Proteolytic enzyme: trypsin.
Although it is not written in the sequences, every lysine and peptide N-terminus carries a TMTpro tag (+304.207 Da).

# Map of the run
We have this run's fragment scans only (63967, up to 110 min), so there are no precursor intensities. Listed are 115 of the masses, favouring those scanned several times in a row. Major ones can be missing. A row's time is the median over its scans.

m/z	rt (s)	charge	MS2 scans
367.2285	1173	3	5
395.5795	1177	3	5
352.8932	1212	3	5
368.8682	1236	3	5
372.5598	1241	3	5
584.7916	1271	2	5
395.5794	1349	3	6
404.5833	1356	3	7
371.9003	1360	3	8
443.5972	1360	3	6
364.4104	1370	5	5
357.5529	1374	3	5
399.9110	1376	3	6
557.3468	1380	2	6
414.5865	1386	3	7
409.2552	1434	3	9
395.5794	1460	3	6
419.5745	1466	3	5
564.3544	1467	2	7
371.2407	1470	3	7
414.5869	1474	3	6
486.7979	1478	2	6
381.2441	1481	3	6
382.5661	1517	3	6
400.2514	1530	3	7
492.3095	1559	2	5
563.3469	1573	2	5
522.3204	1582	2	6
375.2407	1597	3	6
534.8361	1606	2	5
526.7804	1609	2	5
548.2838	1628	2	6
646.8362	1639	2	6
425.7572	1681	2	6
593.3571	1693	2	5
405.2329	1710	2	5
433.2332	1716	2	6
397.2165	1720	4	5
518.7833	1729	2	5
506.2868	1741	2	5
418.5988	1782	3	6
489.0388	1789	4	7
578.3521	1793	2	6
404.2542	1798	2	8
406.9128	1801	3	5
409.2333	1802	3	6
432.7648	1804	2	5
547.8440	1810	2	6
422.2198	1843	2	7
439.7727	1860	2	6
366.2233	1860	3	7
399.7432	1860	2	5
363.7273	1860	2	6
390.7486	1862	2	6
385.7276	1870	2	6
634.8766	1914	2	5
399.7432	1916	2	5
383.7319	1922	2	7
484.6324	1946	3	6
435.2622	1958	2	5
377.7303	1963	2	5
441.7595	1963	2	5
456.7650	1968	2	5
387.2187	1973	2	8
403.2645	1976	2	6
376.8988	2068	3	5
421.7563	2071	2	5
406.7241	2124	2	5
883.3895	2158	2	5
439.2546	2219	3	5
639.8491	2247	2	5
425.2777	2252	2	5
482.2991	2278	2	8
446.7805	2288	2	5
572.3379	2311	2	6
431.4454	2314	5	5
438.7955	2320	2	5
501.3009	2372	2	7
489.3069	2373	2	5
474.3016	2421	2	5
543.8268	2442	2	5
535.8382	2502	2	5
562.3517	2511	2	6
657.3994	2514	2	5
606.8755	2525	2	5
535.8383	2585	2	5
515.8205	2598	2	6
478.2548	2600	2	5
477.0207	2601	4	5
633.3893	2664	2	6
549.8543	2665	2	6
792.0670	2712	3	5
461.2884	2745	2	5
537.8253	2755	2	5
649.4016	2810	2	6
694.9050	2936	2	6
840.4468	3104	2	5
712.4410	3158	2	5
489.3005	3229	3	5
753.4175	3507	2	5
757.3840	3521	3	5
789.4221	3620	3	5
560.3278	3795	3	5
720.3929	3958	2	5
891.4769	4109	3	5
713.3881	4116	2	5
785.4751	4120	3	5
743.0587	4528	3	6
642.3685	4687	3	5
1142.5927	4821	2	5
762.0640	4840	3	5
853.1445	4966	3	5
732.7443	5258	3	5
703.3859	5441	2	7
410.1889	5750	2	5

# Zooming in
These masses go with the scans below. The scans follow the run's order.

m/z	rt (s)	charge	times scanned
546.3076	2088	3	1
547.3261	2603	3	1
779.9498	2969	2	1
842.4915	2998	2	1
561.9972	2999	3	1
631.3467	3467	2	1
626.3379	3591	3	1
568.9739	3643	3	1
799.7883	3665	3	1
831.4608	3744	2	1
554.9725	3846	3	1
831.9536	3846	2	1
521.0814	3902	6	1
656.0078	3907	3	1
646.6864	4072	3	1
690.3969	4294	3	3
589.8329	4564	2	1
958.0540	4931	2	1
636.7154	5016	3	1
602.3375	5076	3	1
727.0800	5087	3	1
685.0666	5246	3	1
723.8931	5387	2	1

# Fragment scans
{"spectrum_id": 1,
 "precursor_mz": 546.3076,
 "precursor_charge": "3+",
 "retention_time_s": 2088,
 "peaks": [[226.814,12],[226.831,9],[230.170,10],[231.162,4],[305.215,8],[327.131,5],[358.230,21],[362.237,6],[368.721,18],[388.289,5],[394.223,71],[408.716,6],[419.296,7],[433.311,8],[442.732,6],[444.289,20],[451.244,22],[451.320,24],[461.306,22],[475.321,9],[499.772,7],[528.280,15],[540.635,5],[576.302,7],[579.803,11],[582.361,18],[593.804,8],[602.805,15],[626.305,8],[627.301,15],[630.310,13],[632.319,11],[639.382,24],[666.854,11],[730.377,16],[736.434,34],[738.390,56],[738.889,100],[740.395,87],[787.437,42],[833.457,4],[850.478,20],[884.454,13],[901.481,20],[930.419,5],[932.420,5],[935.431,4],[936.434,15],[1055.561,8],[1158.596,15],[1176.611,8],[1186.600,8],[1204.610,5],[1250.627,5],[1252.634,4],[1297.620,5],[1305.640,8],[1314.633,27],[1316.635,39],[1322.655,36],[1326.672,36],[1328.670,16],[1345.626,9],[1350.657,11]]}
Identified fragments: 231.16 -> b1(2+) | 305.22 -> intact tag | 327.13 -> internal PND | 368.72 -> y4(2+) | 394.22 -> b4(2+) | 433.31 -> y1-H2O | 442.73 -> b5-NH3(2+) | 451.24 -> b5(2+) | 451.32 -> y1 | 499.77 -> b6(2+) | 528.28 -> b7(2+) | 540.64 -> precursor-NH3(3+) | 579.80 -> y8-H2O(2+) | 582.36 -> y2 | 593.80 -> b8(2+) | 639.38 -> y3 | 736.43 -> y4 | 787.44 -> b4 | 833.46 -> y5-NH3 | 850.48 -> y5 | 884.45 -> b5-NH3 | 901.48 -> b5 | 1055.56 -> b7 | 1158.60 -> y8-H2O | 1176.61 -> y8 | 1186.60 -> b8
Best hit: RPNDNPGMK (0.99)

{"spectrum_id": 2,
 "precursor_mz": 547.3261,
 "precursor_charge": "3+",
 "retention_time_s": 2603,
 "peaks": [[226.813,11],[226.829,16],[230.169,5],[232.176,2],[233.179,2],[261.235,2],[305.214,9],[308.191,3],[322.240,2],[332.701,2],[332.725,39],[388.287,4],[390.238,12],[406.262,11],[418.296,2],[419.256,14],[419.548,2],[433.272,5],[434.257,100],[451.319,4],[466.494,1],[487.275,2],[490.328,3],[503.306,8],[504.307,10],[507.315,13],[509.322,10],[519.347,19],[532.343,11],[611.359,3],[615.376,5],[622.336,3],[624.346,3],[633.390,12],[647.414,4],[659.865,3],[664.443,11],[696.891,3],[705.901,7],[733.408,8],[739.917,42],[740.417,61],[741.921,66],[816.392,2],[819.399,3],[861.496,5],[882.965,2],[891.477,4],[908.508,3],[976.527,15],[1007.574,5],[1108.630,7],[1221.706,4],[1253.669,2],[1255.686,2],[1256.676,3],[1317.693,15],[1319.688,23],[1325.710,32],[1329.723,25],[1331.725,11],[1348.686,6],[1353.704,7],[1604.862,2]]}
Identified fragments: 305.21 -> intact tag | 332.73 -> y3(2+) | 390.24 -> y4(2+) | 419.26 -> b1 | 532.34 -> b2 | 611.36 -> y8(2+) | 615.38 -> b3-H2O | 633.39 -> b3 | 647.41 -> y3-NH3 | 664.44 -> y3 | 861.50 -> b5 | 891.48 -> y5-NH3 | 908.51 -> y5 | 976.53 -> b6 | 1007.57 -> y6 | 1108.63 -> y7 | 1221.71 -> y8
Best hit: NLTVEDGKR (0.99)

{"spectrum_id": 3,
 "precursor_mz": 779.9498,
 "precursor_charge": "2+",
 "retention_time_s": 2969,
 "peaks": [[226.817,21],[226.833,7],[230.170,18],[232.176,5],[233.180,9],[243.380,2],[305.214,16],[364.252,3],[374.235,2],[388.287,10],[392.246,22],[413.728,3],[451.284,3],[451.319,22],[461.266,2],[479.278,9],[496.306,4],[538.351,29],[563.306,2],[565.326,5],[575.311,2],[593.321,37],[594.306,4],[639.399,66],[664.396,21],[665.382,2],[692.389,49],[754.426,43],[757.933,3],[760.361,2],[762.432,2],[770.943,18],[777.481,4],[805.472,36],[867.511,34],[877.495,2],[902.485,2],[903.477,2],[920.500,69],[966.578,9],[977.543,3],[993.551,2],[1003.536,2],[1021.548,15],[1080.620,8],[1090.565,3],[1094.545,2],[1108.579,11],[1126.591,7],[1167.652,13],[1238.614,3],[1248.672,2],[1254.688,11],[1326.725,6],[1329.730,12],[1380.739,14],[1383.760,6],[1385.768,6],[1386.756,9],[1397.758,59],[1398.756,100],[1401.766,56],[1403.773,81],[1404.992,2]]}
Identified fragments: 305.21 -> intact tag | 364.25 -> a1 | 392.25 -> b1 | 451.28 -> a2 | 451.32 -> y1 | 461.27 -> b2-H2O | 479.28 -> b2 | 538.35 -> y2 | 565.33 -> a3 | 575.31 -> b3-H2O | 593.32 -> b3 | 639.40 -> y3 | 664.40 -> a4 | 692.39 -> b4 | 754.43 -> y4 | 770.94 -> precursor-H2O(2+) | 777.48 -> a5 | 805.47 -> b5 | 867.51 -> y5 | 902.49 -> b6-H2O | 903.48 -> b6-NH3 | 920.50 -> b6 | 966.58 -> y6 | 993.55 -> a7 | 1003.54 -> b7-H2O | 1021.55 -> b7 | 1080.62 -> y7 | 1090.57 -> b8-H2O | 1108.58 -> b8 | 1167.65 -> y8
Best hit: SSNVLDTSK (0.99)

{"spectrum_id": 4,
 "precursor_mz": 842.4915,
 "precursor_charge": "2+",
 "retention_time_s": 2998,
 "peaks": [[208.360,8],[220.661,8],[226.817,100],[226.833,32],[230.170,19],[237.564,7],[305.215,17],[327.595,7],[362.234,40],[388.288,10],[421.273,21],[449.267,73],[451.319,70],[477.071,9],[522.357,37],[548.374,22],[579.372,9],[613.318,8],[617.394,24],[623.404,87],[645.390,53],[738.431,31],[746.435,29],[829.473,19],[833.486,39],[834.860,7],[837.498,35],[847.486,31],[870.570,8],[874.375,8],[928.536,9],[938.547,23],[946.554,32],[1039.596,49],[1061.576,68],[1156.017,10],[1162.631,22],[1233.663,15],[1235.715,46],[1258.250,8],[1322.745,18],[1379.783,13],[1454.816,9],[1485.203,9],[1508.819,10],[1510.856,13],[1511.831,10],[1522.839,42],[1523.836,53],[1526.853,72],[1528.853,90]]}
Identified fragments: 305.22 -> intact tag | 362.23 -> b1 | 421.27 -> a2 | 449.27 -> b2 | 451.32 -> y1 | 522.36 -> y2 | 613.32 -> internal PVTTVD | 617.39 -> a4 | 623.40 -> y3 | 645.39 -> b4 | 738.43 -> y4 | 746.44 -> b5 | 829.47 -> b6-H2O | 833.49 -> precursor-H2O(2+) | 837.50 -> y5 | 847.49 -> b6 | 928.54 -> b7-H2O | 938.55 -> y6 | 946.55 -> b7 | 1039.60 -> y7 | 1061.58 -> b8 | 1162.63 -> b9 | 1233.66 -> b10 | 1235.72 -> y9 | 1322.75 -> y10
Best hit: GSPVTTVDTAK (0.99)

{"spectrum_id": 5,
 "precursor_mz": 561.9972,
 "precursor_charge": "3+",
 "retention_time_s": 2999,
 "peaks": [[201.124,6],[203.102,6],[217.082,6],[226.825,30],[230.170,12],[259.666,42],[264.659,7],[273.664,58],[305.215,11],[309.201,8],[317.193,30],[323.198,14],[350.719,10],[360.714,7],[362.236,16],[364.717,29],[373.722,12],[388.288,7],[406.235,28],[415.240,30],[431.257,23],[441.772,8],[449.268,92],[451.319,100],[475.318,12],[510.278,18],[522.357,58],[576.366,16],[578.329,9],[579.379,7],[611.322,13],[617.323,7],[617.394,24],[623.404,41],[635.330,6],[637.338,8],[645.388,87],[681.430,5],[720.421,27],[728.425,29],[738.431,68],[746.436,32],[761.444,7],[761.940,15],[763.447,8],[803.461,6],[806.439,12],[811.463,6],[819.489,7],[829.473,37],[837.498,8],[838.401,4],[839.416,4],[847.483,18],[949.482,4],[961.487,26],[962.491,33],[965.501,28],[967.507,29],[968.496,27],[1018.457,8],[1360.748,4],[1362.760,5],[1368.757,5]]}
The same neutral mass as scan 4, at another charge and at about the same time. Shared peaks include that scan's b4, b5, b6, y1, y2, y3, y4 and y5.
Identified fragments: 201.12 -> internal VT | 203.10 -> internal TT | 217.08 -> internal DT | 305.22 -> intact tag | 360.71 -> y4-H2O(2+) | 362.24 -> b1 | 431.26 -> b2-H2O | 449.27 -> b2 | 451.32 -> y1 | 522.36 -> y2 | 617.39 -> a4 | 623.40 -> y3 | 645.39 -> b4 | 720.42 -> y4-H2O | 728.43 -> b5-H2O | 738.43 -> y4 | 746.44 -> b5 | 819.49 -> y5-H2O | 829.47 -> b6-H2O | 837.50 -> y5 | 847.48 -> b6
Best hit: GSPVTTVDTAK (0.99)

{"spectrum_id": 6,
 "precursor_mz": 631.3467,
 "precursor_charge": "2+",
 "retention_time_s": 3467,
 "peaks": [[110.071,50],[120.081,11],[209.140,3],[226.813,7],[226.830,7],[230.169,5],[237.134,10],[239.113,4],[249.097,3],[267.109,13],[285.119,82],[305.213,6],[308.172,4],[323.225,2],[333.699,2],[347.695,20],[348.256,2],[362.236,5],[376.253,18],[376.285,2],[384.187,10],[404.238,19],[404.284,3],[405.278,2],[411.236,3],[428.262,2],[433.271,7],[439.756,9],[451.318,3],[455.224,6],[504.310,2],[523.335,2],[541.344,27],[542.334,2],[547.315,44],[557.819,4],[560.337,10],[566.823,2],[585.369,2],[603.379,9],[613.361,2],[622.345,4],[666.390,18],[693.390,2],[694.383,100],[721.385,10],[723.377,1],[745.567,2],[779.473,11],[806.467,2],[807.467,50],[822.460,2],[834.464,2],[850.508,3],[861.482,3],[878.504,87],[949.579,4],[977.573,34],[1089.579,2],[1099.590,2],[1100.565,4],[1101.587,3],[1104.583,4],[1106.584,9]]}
Identified fragments: 110.07 -> immonium H | 120.08 -> immonium F | 209.14 -> internal VH-CO | 237.13 -> internal VH | 267.11 -> y2-H2O | 285.12 -> y2 | 305.21 -> intact tag | 308.17 -> internal AVH | 362.24 -> b1 | 384.19 -> y3 | 405.28 -> a2 | 433.27 -> b2 | 455.22 -> y4 | 547.32 -> b3 | 557.82 -> b8(2+) | 622.35 -> precursor-H2O(2+) | 666.39 -> a4 | 694.38 -> b4 | 779.47 -> a5 | 807.47 -> b5 | 850.51 -> a6 | 861.48 -> b6-NH3 | 878.50 -> b6 | 949.58 -> a7 | 977.57 -> b7
Best hit: GANFIAVHE (0.99)

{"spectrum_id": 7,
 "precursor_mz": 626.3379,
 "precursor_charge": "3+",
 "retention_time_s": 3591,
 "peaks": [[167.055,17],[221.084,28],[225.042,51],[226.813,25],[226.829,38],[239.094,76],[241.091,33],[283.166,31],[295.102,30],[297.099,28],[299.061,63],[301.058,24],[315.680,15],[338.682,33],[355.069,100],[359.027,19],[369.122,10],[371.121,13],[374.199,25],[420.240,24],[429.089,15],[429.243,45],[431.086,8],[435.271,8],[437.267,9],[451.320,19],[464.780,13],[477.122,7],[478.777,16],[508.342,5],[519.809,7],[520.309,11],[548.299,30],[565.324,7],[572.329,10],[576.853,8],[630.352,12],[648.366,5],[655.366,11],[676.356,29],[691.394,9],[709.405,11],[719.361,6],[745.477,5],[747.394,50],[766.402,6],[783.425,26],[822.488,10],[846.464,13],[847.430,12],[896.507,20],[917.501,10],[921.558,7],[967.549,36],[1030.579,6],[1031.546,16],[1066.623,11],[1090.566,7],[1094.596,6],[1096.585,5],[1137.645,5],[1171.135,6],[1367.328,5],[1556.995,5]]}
Identified fragments: 420.24 -> b1 | 435.27 -> y3 | 520.31 -> a2 | 548.30 -> b2 | 572.33 -> y4 | 648.37 -> a3 | 655.37 -> y5-CH4SO | 676.36 -> b3 | 719.36 -> y5 | 747.39 -> b4 | 783.43 -> y6-CH4SO | 846.46 -> b5 | 847.43 -> y6 | 896.51 -> y7-CH4SO | 917.50 -> b6 | 967.55 -> y8-CH4SO | 1030.58 -> b7 | 1031.55 -> y8 | 1137.65 -> y10-CH4SO
Best hit: DQQAVAIQM[Oxidation]HFLR (0.99)
Further peaks fit a co-eluting peptide: TSHINVVLEEK [z=3] - 451.32 -> y1 | 630.35 -> b3 | 709.41 -> y3 | 822.49 -> y4 | 921.56 -> y5

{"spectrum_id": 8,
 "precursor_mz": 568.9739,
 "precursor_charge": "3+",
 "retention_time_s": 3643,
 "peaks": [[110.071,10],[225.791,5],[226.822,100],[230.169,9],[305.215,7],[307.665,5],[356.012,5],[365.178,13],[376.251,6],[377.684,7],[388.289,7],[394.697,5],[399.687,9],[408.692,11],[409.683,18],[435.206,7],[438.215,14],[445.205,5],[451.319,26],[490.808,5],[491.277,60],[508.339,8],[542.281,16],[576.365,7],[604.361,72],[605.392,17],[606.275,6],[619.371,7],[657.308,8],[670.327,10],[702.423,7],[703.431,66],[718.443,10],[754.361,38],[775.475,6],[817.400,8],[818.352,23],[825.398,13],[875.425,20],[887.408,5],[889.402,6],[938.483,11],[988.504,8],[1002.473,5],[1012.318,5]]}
Identified fragments: 110.07 -> immonium H | 305.22 -> intact tag | 376.25 -> b1 | 377.68 -> y6-CH4SO(2+) | 409.68 -> y6(2+) | 445.21 -> y7(2+) | 491.28 -> b2 | 542.28 -> y9-H2O(2+) | 576.37 -> a3 | 604.36 -> b3 | 606.28 -> y4 | 657.31 -> y5-CH4SO | 703.43 -> b4 | 754.36 -> y6-CH4SO | 818.35 -> y6 | 825.40 -> y7-CH4SO | 889.40 -> y7 | 938.48 -> y8-CH4SO | 1002.47 -> y8
Best hit: ADIVIAPDM[Oxidation]HFR (0.99)

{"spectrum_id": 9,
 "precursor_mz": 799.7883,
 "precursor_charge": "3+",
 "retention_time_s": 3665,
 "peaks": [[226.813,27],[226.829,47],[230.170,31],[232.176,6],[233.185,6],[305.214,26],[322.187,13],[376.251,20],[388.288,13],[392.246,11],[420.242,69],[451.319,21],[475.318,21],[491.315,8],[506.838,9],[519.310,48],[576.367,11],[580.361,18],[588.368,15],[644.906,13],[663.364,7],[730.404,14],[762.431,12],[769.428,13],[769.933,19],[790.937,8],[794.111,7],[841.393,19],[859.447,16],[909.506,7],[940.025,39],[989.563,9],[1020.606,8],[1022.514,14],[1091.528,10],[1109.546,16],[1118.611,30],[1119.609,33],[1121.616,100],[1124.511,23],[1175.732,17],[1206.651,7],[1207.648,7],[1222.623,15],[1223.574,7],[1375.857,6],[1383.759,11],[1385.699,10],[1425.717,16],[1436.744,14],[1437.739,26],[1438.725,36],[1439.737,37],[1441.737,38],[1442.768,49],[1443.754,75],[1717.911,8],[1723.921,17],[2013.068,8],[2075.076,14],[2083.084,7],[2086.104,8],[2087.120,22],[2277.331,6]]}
Identified fragments: 305.21 -> intact tag | 392.25 -> a1 | 420.24 -> b1 | 451.32 -> y1 | 491.32 -> a2 | 506.84 -> y3(2+) | 519.31 -> b2 | 580.36 -> y2 | 588.37 -> y4(2+) | 644.91 -> y5(2+) | 730.40 -> b4 | 794.11 -> precursor-NH3(3+) | 859.45 -> b5 | 909.51 -> b10(2+) | 940.03 -> y10(2+) | 989.56 -> y11(2+) | 1022.51 -> b6 | 1091.53 -> b7-H2O | 1109.55 -> b7 | 1175.73 -> y4 | 1222.62 -> b8 | 1375.86 -> y6 | 1385.70 -> b9
Best hit: DVPNEYSIYKEK (0.99)

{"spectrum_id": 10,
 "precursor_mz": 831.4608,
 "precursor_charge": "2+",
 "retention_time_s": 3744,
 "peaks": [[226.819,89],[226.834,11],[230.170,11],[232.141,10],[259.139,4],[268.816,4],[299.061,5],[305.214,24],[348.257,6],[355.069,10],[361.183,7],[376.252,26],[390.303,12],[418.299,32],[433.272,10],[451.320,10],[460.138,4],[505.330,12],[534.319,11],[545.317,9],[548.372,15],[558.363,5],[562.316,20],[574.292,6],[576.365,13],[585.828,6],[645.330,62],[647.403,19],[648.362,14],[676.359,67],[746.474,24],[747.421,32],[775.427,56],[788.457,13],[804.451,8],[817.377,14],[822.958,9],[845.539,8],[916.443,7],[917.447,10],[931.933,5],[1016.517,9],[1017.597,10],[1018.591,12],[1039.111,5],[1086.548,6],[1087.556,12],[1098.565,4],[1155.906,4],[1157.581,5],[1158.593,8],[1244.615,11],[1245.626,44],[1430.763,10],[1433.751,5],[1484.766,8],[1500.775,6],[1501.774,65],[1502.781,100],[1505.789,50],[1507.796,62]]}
Identified fragments: 232.14 -> y2 | 305.21 -> intact tag | 361.18 -> y3 | 390.30 -> a1 | 418.30 -> b1 | 505.33 -> b2 | 548.37 -> a3 | 558.36 -> b3-H2O | 574.29 -> y6 | 576.37 -> b3 | 645.33 -> y7 | 647.40 -> b4 | 746.47 -> b5 | 817.38 -> y9 | 845.54 -> b6 | 916.44 -> y10 | 1017.60 -> b8 | 1086.55 -> y12 | 1157.58 -> y13 | 1244.62 -> y14 | 1430.76 -> b13
Best hit: LSAAVVGDAAAAEGR (0.99)

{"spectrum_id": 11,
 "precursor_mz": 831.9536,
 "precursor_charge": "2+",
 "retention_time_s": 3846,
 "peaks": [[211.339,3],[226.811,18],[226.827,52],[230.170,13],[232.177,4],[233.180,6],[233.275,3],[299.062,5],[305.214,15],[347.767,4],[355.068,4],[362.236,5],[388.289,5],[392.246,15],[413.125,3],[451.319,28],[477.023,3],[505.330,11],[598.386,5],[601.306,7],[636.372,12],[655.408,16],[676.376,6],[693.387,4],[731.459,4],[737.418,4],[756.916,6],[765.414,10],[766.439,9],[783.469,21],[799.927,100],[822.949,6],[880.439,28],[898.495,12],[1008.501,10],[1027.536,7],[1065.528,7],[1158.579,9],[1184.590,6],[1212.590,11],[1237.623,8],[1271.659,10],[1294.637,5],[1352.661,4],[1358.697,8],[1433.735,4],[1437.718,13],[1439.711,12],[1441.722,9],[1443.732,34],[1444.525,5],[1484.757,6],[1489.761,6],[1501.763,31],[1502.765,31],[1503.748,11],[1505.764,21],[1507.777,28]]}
Identified fragments: 305.21 -> intact tag | 392.25 -> b1 | 451.32 -> y1 | 505.33 -> b2 | 598.39 -> y2 | 636.37 -> b3 | 655.41 -> y3 | 737.42 -> a4 | 765.41 -> b4 | 766.44 -> y4-NH3 | 783.47 -> y4 | 822.95 -> precursor-H2O(2+) | 880.44 -> b5 | 898.50 -> y5 | 1008.50 -> b6 | 1027.54 -> y6 | 1065.53 -> b7 | 1158.58 -> y7 | 1184.59 -> a8 | 1212.59 -> b8 | 1271.66 -> y8
Best hit: SLMEDQGFK (0.99)

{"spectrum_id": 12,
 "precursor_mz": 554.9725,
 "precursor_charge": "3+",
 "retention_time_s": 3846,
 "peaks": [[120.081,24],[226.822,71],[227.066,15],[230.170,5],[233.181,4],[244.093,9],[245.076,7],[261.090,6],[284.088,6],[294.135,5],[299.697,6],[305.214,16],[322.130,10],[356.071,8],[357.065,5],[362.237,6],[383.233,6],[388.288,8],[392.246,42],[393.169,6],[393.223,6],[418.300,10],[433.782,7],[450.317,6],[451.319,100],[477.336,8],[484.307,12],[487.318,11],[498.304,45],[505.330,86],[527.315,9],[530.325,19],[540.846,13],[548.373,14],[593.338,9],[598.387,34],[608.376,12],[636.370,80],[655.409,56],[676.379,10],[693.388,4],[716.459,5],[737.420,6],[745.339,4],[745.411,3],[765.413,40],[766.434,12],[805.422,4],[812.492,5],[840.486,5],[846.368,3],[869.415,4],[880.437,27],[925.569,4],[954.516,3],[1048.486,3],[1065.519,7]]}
Same neutral mass as scan 11, in a different charge state and at about the same time. Recurring here: that scan's b2, b3, b4, b5, b7, y1, y2 and y3.
Identified fragments: 120.08 -> immonium F | 227.07 -> internal ED-H2O | 244.09 -> internal DQ | 245.08 -> internal ED | 261.09 -> internal ME | 299.70 -> y2(2+) | 305.21 -> intact tag | 392.25 -> b1 | 451.32 -> y1 | 477.34 -> a2 | 487.32 -> b2-H2O | 505.33 -> b2 | 598.39 -> y2 | 608.38 -> a3 | 636.37 -> b3 | 655.41 -> y3 | 737.42 -> a4 | 765.41 -> b4 | 766.43 -> y4-NH3 | 880.44 -> b5 | 1048.49 -> b7-NH3 | 1065.52 -> b7
Best hit: SLMEDQGFK (0.99)

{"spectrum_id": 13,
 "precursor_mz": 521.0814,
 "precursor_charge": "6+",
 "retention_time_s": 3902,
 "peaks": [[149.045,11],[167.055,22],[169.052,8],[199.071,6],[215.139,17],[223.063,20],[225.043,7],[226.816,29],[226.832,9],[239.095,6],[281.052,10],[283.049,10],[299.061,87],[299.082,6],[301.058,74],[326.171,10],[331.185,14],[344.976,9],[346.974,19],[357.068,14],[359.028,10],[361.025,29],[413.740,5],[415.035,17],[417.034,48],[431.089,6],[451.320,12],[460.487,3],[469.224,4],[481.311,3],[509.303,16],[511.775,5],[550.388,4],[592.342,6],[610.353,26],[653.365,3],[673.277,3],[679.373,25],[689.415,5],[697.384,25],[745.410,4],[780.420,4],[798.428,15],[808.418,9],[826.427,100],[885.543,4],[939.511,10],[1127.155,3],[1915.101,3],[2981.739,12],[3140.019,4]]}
Identified fragments: no assignments
Best hit: unknown

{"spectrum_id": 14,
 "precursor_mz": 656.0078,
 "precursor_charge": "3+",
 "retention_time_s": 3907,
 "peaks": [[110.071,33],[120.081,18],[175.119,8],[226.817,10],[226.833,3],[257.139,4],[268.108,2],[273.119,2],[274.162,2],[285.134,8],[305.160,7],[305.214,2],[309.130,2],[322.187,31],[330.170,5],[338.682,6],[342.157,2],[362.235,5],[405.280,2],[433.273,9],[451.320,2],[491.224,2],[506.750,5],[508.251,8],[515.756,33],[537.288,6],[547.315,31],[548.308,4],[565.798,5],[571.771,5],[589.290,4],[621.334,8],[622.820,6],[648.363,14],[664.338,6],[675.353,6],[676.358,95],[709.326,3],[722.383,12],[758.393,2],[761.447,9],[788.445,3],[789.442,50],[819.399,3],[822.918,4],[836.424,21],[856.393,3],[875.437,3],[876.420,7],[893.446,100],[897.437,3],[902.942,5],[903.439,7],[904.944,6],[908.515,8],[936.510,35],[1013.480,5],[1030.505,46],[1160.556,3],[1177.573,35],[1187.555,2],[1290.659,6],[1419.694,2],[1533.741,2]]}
Identified fragments: 110.07 -> immonium H | 120.08 -> immonium F | 175.12 -> y1 | 257.14 -> internal FH-CO | 273.12 -> internal GNT | 285.13 -> internal FH | 305.16 -> y2-NH3 | 305.21 -> intact tag | 309.13 -> internal HGN | 322.19 -> y2 | 342.16 -> internal FHG | 362.24 -> b1 | 405.28 -> a2 | 433.27 -> b2 | 491.22 -> y4-NH3 | 506.75 -> y9-H2O(2+) | 508.25 -> y4 | 515.76 -> y9(2+) | 537.29 -> b7(2+) | 547.32 -> b3 | 565.80 -> b8(2+) | 589.29 -> y10(2+) | 621.33 -> y5 | 622.82 -> b9(2+) | 648.36 -> a4 | 664.34 -> b10-H2O(2+) | 676.36 -> b4 | 722.38 -> y6 | 758.39 -> b12(2+) | 761.45 -> a5 | 789.44 -> b5 | 819.40 -> y7-NH3 | 822.92 -> b13(2+) | 836.42 -> y7 | 875.44 -> y8-H2O | 876.42 -> y8-NH3 | 893.45 -> y8 | 908.52 -> a6 | 936.51 -> b6 | 1013.48 -> y9-NH3 | 1030.51 -> y9 | 1160.56 -> y10-NH3 | 1177.57 -> y10 | 1290.66 -> y11 | 1419.69 -> y12 | 1533.74 -> y13
Best hit: GANEIFHGNTLGEFR (0.99)

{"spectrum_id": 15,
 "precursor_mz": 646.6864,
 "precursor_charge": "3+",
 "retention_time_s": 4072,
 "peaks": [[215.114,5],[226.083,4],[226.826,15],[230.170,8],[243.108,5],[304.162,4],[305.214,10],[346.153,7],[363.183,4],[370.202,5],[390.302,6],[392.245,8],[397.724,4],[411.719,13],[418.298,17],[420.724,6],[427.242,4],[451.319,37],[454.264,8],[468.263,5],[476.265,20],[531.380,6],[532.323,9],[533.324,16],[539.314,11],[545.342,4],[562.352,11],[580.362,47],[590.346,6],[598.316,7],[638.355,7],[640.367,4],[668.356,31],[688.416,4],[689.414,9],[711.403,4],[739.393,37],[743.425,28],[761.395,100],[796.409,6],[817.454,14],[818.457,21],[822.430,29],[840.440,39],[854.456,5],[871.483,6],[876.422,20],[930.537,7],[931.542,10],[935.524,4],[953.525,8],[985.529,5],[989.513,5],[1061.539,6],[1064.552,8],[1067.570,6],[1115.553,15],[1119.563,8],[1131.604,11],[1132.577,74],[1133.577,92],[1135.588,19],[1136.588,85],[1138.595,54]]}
Identified fragments: 305.21 -> intact tag | 392.25 -> b1 | 427.24 -> y4-H2O(2+) | 451.32 -> y1 | 539.31 -> b2 | 562.35 -> y2-H2O | 580.36 -> y2 | 640.37 -> a3 | 668.36 -> b3 | 711.40 -> a4 | 739.39 -> b4 | 743.43 -> y3 | 822.43 -> b5-H2O | 840.44 -> b5 | 854.46 -> y4-NH3 | 871.48 -> y4 | 953.53 -> b6 | 985.53 -> y5 | 1067.57 -> b7
Best hit: SFEATLNQYEK (0.99)

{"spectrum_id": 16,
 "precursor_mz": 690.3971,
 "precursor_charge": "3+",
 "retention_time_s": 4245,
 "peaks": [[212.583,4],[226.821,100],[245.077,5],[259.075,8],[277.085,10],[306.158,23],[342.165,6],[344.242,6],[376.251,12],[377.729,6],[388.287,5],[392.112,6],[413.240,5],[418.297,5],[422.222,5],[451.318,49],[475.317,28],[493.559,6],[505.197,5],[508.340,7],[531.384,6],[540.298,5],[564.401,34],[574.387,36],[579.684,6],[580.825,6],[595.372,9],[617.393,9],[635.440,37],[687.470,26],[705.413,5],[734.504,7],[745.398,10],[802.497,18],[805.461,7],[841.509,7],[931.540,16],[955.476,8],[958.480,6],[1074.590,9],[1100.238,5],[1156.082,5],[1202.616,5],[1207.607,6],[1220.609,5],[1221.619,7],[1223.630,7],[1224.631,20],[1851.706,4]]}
Identified fragments: 245.08 -> internal DE | 259.08 -> internal EM[Oxidation]-H2O | 277.09 -> internal EM[Oxidation] | 376.25 -> b1 | 392.11 -> internal DEM[Oxidation] | 451.32 -> y1 | 475.32 -> b2 | 505.20 -> internal LDEM[Oxidation] | 564.40 -> y2 | 574.39 -> b3 | 635.44 -> y3 | 687.47 -> b4 | 734.50 -> y4 | 802.50 -> b5 | 931.54 -> b6 | 1207.61 -> b8
Best hit: AVVLDEM[Oxidation]EQVALK (0.99)

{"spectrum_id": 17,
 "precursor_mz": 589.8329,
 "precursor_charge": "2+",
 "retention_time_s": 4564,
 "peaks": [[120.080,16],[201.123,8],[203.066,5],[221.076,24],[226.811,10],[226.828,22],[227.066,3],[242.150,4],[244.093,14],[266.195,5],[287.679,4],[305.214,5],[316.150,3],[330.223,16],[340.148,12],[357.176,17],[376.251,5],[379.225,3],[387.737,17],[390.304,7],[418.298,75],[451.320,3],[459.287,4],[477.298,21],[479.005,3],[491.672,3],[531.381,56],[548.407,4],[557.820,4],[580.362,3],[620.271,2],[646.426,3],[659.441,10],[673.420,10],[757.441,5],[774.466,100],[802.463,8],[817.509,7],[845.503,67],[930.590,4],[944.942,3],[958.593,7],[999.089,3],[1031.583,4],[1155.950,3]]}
Identified fragments: 201.12 -> internal LS | 203.07 -> y2-H2O | 221.08 -> y2 | 242.15 -> internal LQ | 244.09 -> internal QD | 305.21 -> intact tag | 316.15 -> y3-H2O | 357.18 -> internal LQD | 390.30 -> a1 | 418.30 -> b1 | 531.38 -> b2 | 659.44 -> b3 | 757.44 -> b4-NH3 | 774.47 -> b4 | 817.51 -> a5 | 845.50 -> b5 | 930.59 -> a6 | 958.59 -> b6
Best hit: ILQDALSD (0.99)

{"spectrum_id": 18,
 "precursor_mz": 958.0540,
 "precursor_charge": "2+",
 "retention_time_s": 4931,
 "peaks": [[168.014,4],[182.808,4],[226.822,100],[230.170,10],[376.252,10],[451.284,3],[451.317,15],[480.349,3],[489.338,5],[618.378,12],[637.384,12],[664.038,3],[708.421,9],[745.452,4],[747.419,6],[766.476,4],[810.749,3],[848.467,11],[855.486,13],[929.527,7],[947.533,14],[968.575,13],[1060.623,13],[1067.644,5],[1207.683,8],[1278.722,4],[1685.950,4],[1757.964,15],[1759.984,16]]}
Identified fragments: 376.25 -> b1 | 451.32 -> y1 | 489.34 -> b2 | 618.38 -> b3 | 637.38 -> y3 | 708.42 -> y4 | 747.42 -> b4 | 848.47 -> b5 | 855.49 -> y5 | 929.53 -> b6-H2O | 947.53 -> b6 | 968.58 -> y6 | 1060.62 -> b7 | 1067.64 -> y7 | 1207.68 -> b8 | 1278.72 -> b9
Best hit: ALEETVLFAGQ[Deamidated]K (0.98)

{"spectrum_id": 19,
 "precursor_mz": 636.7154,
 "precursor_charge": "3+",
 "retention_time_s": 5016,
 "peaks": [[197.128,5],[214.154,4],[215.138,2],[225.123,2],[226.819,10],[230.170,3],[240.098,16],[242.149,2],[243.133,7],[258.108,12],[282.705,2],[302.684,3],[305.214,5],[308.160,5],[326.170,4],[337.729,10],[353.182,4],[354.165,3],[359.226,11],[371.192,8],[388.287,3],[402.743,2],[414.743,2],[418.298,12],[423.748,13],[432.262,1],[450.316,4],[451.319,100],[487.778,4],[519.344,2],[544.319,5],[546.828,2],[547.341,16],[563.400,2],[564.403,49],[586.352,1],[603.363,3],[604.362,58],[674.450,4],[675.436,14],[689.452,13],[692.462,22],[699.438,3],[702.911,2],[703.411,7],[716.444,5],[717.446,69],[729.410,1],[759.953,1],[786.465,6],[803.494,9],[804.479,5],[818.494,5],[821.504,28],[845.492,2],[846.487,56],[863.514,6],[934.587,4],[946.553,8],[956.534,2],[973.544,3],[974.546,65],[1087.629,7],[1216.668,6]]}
Identified fragments: 214.15 -> internal QI-CO | 215.14 -> internal LE-CO | 225.12 -> internal LE-H2O | 240.10 -> internal EQ-H2O | 242.15 -> internal QI | 243.13 -> internal LE | 258.11 -> internal EQ | 282.71 -> y2(2+) | 305.21 -> intact tag | 353.18 -> internal LEQ-H2O | 371.19 -> internal LEQ | 402.74 -> y4-NH3(2+) | 418.30 -> b1 | 451.32 -> y1 | 519.34 -> a2 | 547.34 -> b2 | 564.40 -> y2 | 586.35 -> b3-H2O | 604.36 -> b3 | 674.45 -> y3-H2O | 675.44 -> y3-NH3 | 689.45 -> a4 | 692.46 -> y3 | 699.44 -> b4-H2O | 717.45 -> b4 | 803.49 -> y4-H2O | 804.48 -> y4-NH3 | 818.49 -> a5 | 821.50 -> y4 | 846.49 -> b5 | 934.59 -> y5 | 946.55 -> a6 | 956.53 -> b6-H2O | 974.55 -> b6 | 1087.63 -> b7 | 1216.67 -> b8
Best hit: LEGLEQIEQLK (0.99)

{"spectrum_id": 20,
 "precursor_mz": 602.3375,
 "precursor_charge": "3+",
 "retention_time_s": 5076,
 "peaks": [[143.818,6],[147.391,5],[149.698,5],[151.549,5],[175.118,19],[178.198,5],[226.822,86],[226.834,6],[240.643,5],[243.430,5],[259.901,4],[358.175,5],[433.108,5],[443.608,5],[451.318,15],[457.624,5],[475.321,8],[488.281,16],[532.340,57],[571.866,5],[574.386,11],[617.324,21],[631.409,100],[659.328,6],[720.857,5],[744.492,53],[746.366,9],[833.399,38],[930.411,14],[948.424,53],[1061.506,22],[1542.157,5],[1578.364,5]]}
Identified fragments: 175.12 -> y1 | 475.32 -> b2 | 488.28 -> y4 | 532.34 -> b3 | 617.32 -> y5 | 631.41 -> b4 | 744.49 -> b5 | 746.37 -> y6 | 833.40 -> y7 | 930.41 -> y8-H2O | 948.42 -> y8 | 1061.51 -> y9
Best hit: LGGVLLDSEEALER (0.99)

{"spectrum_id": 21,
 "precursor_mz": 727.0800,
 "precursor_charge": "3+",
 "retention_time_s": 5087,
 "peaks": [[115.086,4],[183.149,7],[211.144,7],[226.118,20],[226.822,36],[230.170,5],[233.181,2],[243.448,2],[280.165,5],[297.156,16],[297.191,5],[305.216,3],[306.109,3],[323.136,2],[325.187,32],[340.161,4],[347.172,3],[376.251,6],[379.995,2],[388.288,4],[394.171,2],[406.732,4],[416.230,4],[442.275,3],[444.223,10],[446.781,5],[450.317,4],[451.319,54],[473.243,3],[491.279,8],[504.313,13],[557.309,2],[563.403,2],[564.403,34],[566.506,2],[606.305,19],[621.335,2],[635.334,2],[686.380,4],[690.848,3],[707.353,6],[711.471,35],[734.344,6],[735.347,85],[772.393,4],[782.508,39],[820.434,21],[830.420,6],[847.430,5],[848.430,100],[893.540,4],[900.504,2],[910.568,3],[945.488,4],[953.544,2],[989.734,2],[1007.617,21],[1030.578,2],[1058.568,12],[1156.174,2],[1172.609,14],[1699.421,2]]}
Identified fragments: 183.15 -> internal IP-CO | 211.14 -> internal IP | 226.12 -> internal PQ | 297.16 -> internal PQA | 305.22 -> intact tag | 325.19 -> internal PLN | 340.16 -> internal NPQ | 347.17 -> internal QAF | 376.25 -> b1 | 444.22 -> internal PQAF | 451.32 -> y1 | 491.28 -> b2 | 504.31 -> y6(2+) | 557.31 -> internal PQAFI | 564.40 -> y2 | 606.31 -> b3 | 621.34 -> internal PLNPQA | 707.35 -> a4 | 711.47 -> y3 | 735.35 -> b4 | 782.51 -> y4 | 820.43 -> a5 | 830.42 -> b5-H2O | 848.43 -> b5 | 893.54 -> y5-NH3 | 910.57 -> y5 | 945.49 -> b6 | 1007.62 -> y6 | 1030.58 -> a7 | 1058.57 -> b7 | 1172.61 -> b8
Best hit: ADDEIPLNPQAFIK (0.99)

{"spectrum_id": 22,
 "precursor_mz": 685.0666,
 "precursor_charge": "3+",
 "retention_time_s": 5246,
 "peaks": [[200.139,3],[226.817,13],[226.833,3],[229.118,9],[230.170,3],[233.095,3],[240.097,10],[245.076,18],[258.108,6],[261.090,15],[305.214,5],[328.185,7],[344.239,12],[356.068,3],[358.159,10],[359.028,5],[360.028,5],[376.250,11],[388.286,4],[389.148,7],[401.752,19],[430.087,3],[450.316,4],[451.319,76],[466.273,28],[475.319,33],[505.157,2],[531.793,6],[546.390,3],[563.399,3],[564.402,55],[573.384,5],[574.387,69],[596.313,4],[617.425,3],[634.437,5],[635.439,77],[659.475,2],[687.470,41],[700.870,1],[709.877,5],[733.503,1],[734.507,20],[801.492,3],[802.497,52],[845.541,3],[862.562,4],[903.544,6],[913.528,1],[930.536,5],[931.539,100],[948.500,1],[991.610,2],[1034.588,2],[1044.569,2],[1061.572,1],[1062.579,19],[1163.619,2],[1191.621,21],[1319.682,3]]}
Compared with scan 16, the neutral mass is about 15.99 Da lighter. The peaks in common include scan 16's b3, b4, b5, b6, y1, y2, y3 and y4. Shifted by that mass: scan 16's b8 to 1191.62.
Identified fragments: 229.12 -> internal LD | 233.10 -> internal EM-CO | 240.10 -> internal EQ-H2O | 245.08 -> internal DE | 258.11 -> internal EQ | 261.09 -> internal EM | 305.21 -> intact tag | 328.19 -> internal VLD | 358.16 -> internal LDE | 376.25 -> b1 | 389.15 -> internal MEQ | 451.32 -> y1 | 475.32 -> b2 | 505.16 -> internal DEME | 546.39 -> a3 | 564.40 -> y2 | 574.39 -> b3 | 617.43 -> y3-H2O | 635.44 -> y3 | 659.48 -> a4 | 687.47 -> b4 | 734.51 -> y4 | 802.50 -> b5 | 845.54 -> y5-NH3 | 862.56 -> y5 | 903.54 -> a6 | 913.53 -> b6-H2O | 931.54 -> b6 | 991.61 -> y6 | 1034.59 -> a7 | 1044.57 -> b7-H2O | 1062.58 -> b7 | 1163.62 -> a8 | 1191.62 -> b8 | 1319.68 -> b9
Best hit: AVVLDEMEQVALK (0.99)

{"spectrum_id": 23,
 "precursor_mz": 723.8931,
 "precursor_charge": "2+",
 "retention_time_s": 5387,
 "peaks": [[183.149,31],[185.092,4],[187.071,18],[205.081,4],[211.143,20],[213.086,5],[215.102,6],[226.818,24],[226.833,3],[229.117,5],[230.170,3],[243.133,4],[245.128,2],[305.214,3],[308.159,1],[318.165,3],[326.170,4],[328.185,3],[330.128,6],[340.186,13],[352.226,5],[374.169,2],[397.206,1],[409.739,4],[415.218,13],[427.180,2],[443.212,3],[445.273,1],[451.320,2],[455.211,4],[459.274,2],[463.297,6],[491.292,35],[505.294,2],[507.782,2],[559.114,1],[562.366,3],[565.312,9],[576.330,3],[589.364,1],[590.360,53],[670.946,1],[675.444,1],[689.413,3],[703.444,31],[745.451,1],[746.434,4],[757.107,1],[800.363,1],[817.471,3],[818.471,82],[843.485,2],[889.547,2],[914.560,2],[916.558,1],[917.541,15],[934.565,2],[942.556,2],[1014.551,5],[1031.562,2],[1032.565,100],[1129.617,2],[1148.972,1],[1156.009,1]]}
Identified fragments: 183.15 -> internal PI-CO | 185.09 -> internal DP-CO | 187.07 -> y2-H2O | 205.08 -> y2 | 211.14 -> internal PI | 213.09 -> internal DP | 215.10 -> internal DV | 229.12 -> internal LD | 243.13 -> internal IE | 305.21 -> intact tag | 318.17 -> y3 | 326.17 -> internal DPI | 328.19 -> internal VLD | 330.13 -> internal DVD | 340.19 -> internal PIE | 397.21 -> y4-H2O | 415.22 -> y4 | 427.18 -> internal DVDP | 443.21 -> internal LDVD | 455.21 -> internal DPIE | 463.30 -> a1 | 491.29 -> b1 | 562.37 -> a2 | 590.36 -> b2 | 675.44 -> a3 | 703.44 -> b3 | 818.47 -> b4 | 889.55 -> a5 | 917.54 -> b5 | 1014.55 -> b6-H2O | 1032.57 -> b6 | 1129.62 -> b7
Best hit: WVLDVDPIEG (0.99)

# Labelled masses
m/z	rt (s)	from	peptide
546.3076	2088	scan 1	RPNDNPGMK
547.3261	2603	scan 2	NLTVEDGKR
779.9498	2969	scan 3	SSNVLDTSK
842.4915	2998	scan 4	GSPVTTVDTAK
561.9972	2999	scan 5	GSPVTTVDTAK
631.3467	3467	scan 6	GANFIAVHE
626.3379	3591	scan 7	DQQAVAIQM[Oxidation]HFLR
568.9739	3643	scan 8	ADIVIAPDM[Oxidation]HFR
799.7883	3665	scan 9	DVPNEYSIYKEK
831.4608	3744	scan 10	LSAAVVGDAAAAEGR
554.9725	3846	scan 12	SLMEDQGFK
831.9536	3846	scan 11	SLMEDQGFK
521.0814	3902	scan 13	not assigned
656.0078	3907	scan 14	GANEIFHGNTLGEFR
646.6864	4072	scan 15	SFEATLNQYEK
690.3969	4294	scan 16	AVVLDEM[Oxidation]EQVALK
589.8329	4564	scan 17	ILQDALSD
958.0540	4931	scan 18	ALEETVLFAGQ[Deamidated]K
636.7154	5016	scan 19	LEGLEQIEQLK
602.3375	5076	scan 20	LGGVLLDSEEALER
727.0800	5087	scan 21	ADDEIPLNPQAFIK
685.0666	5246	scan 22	AVVLDEMEQVALK
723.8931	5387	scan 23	WVLDVDPIEG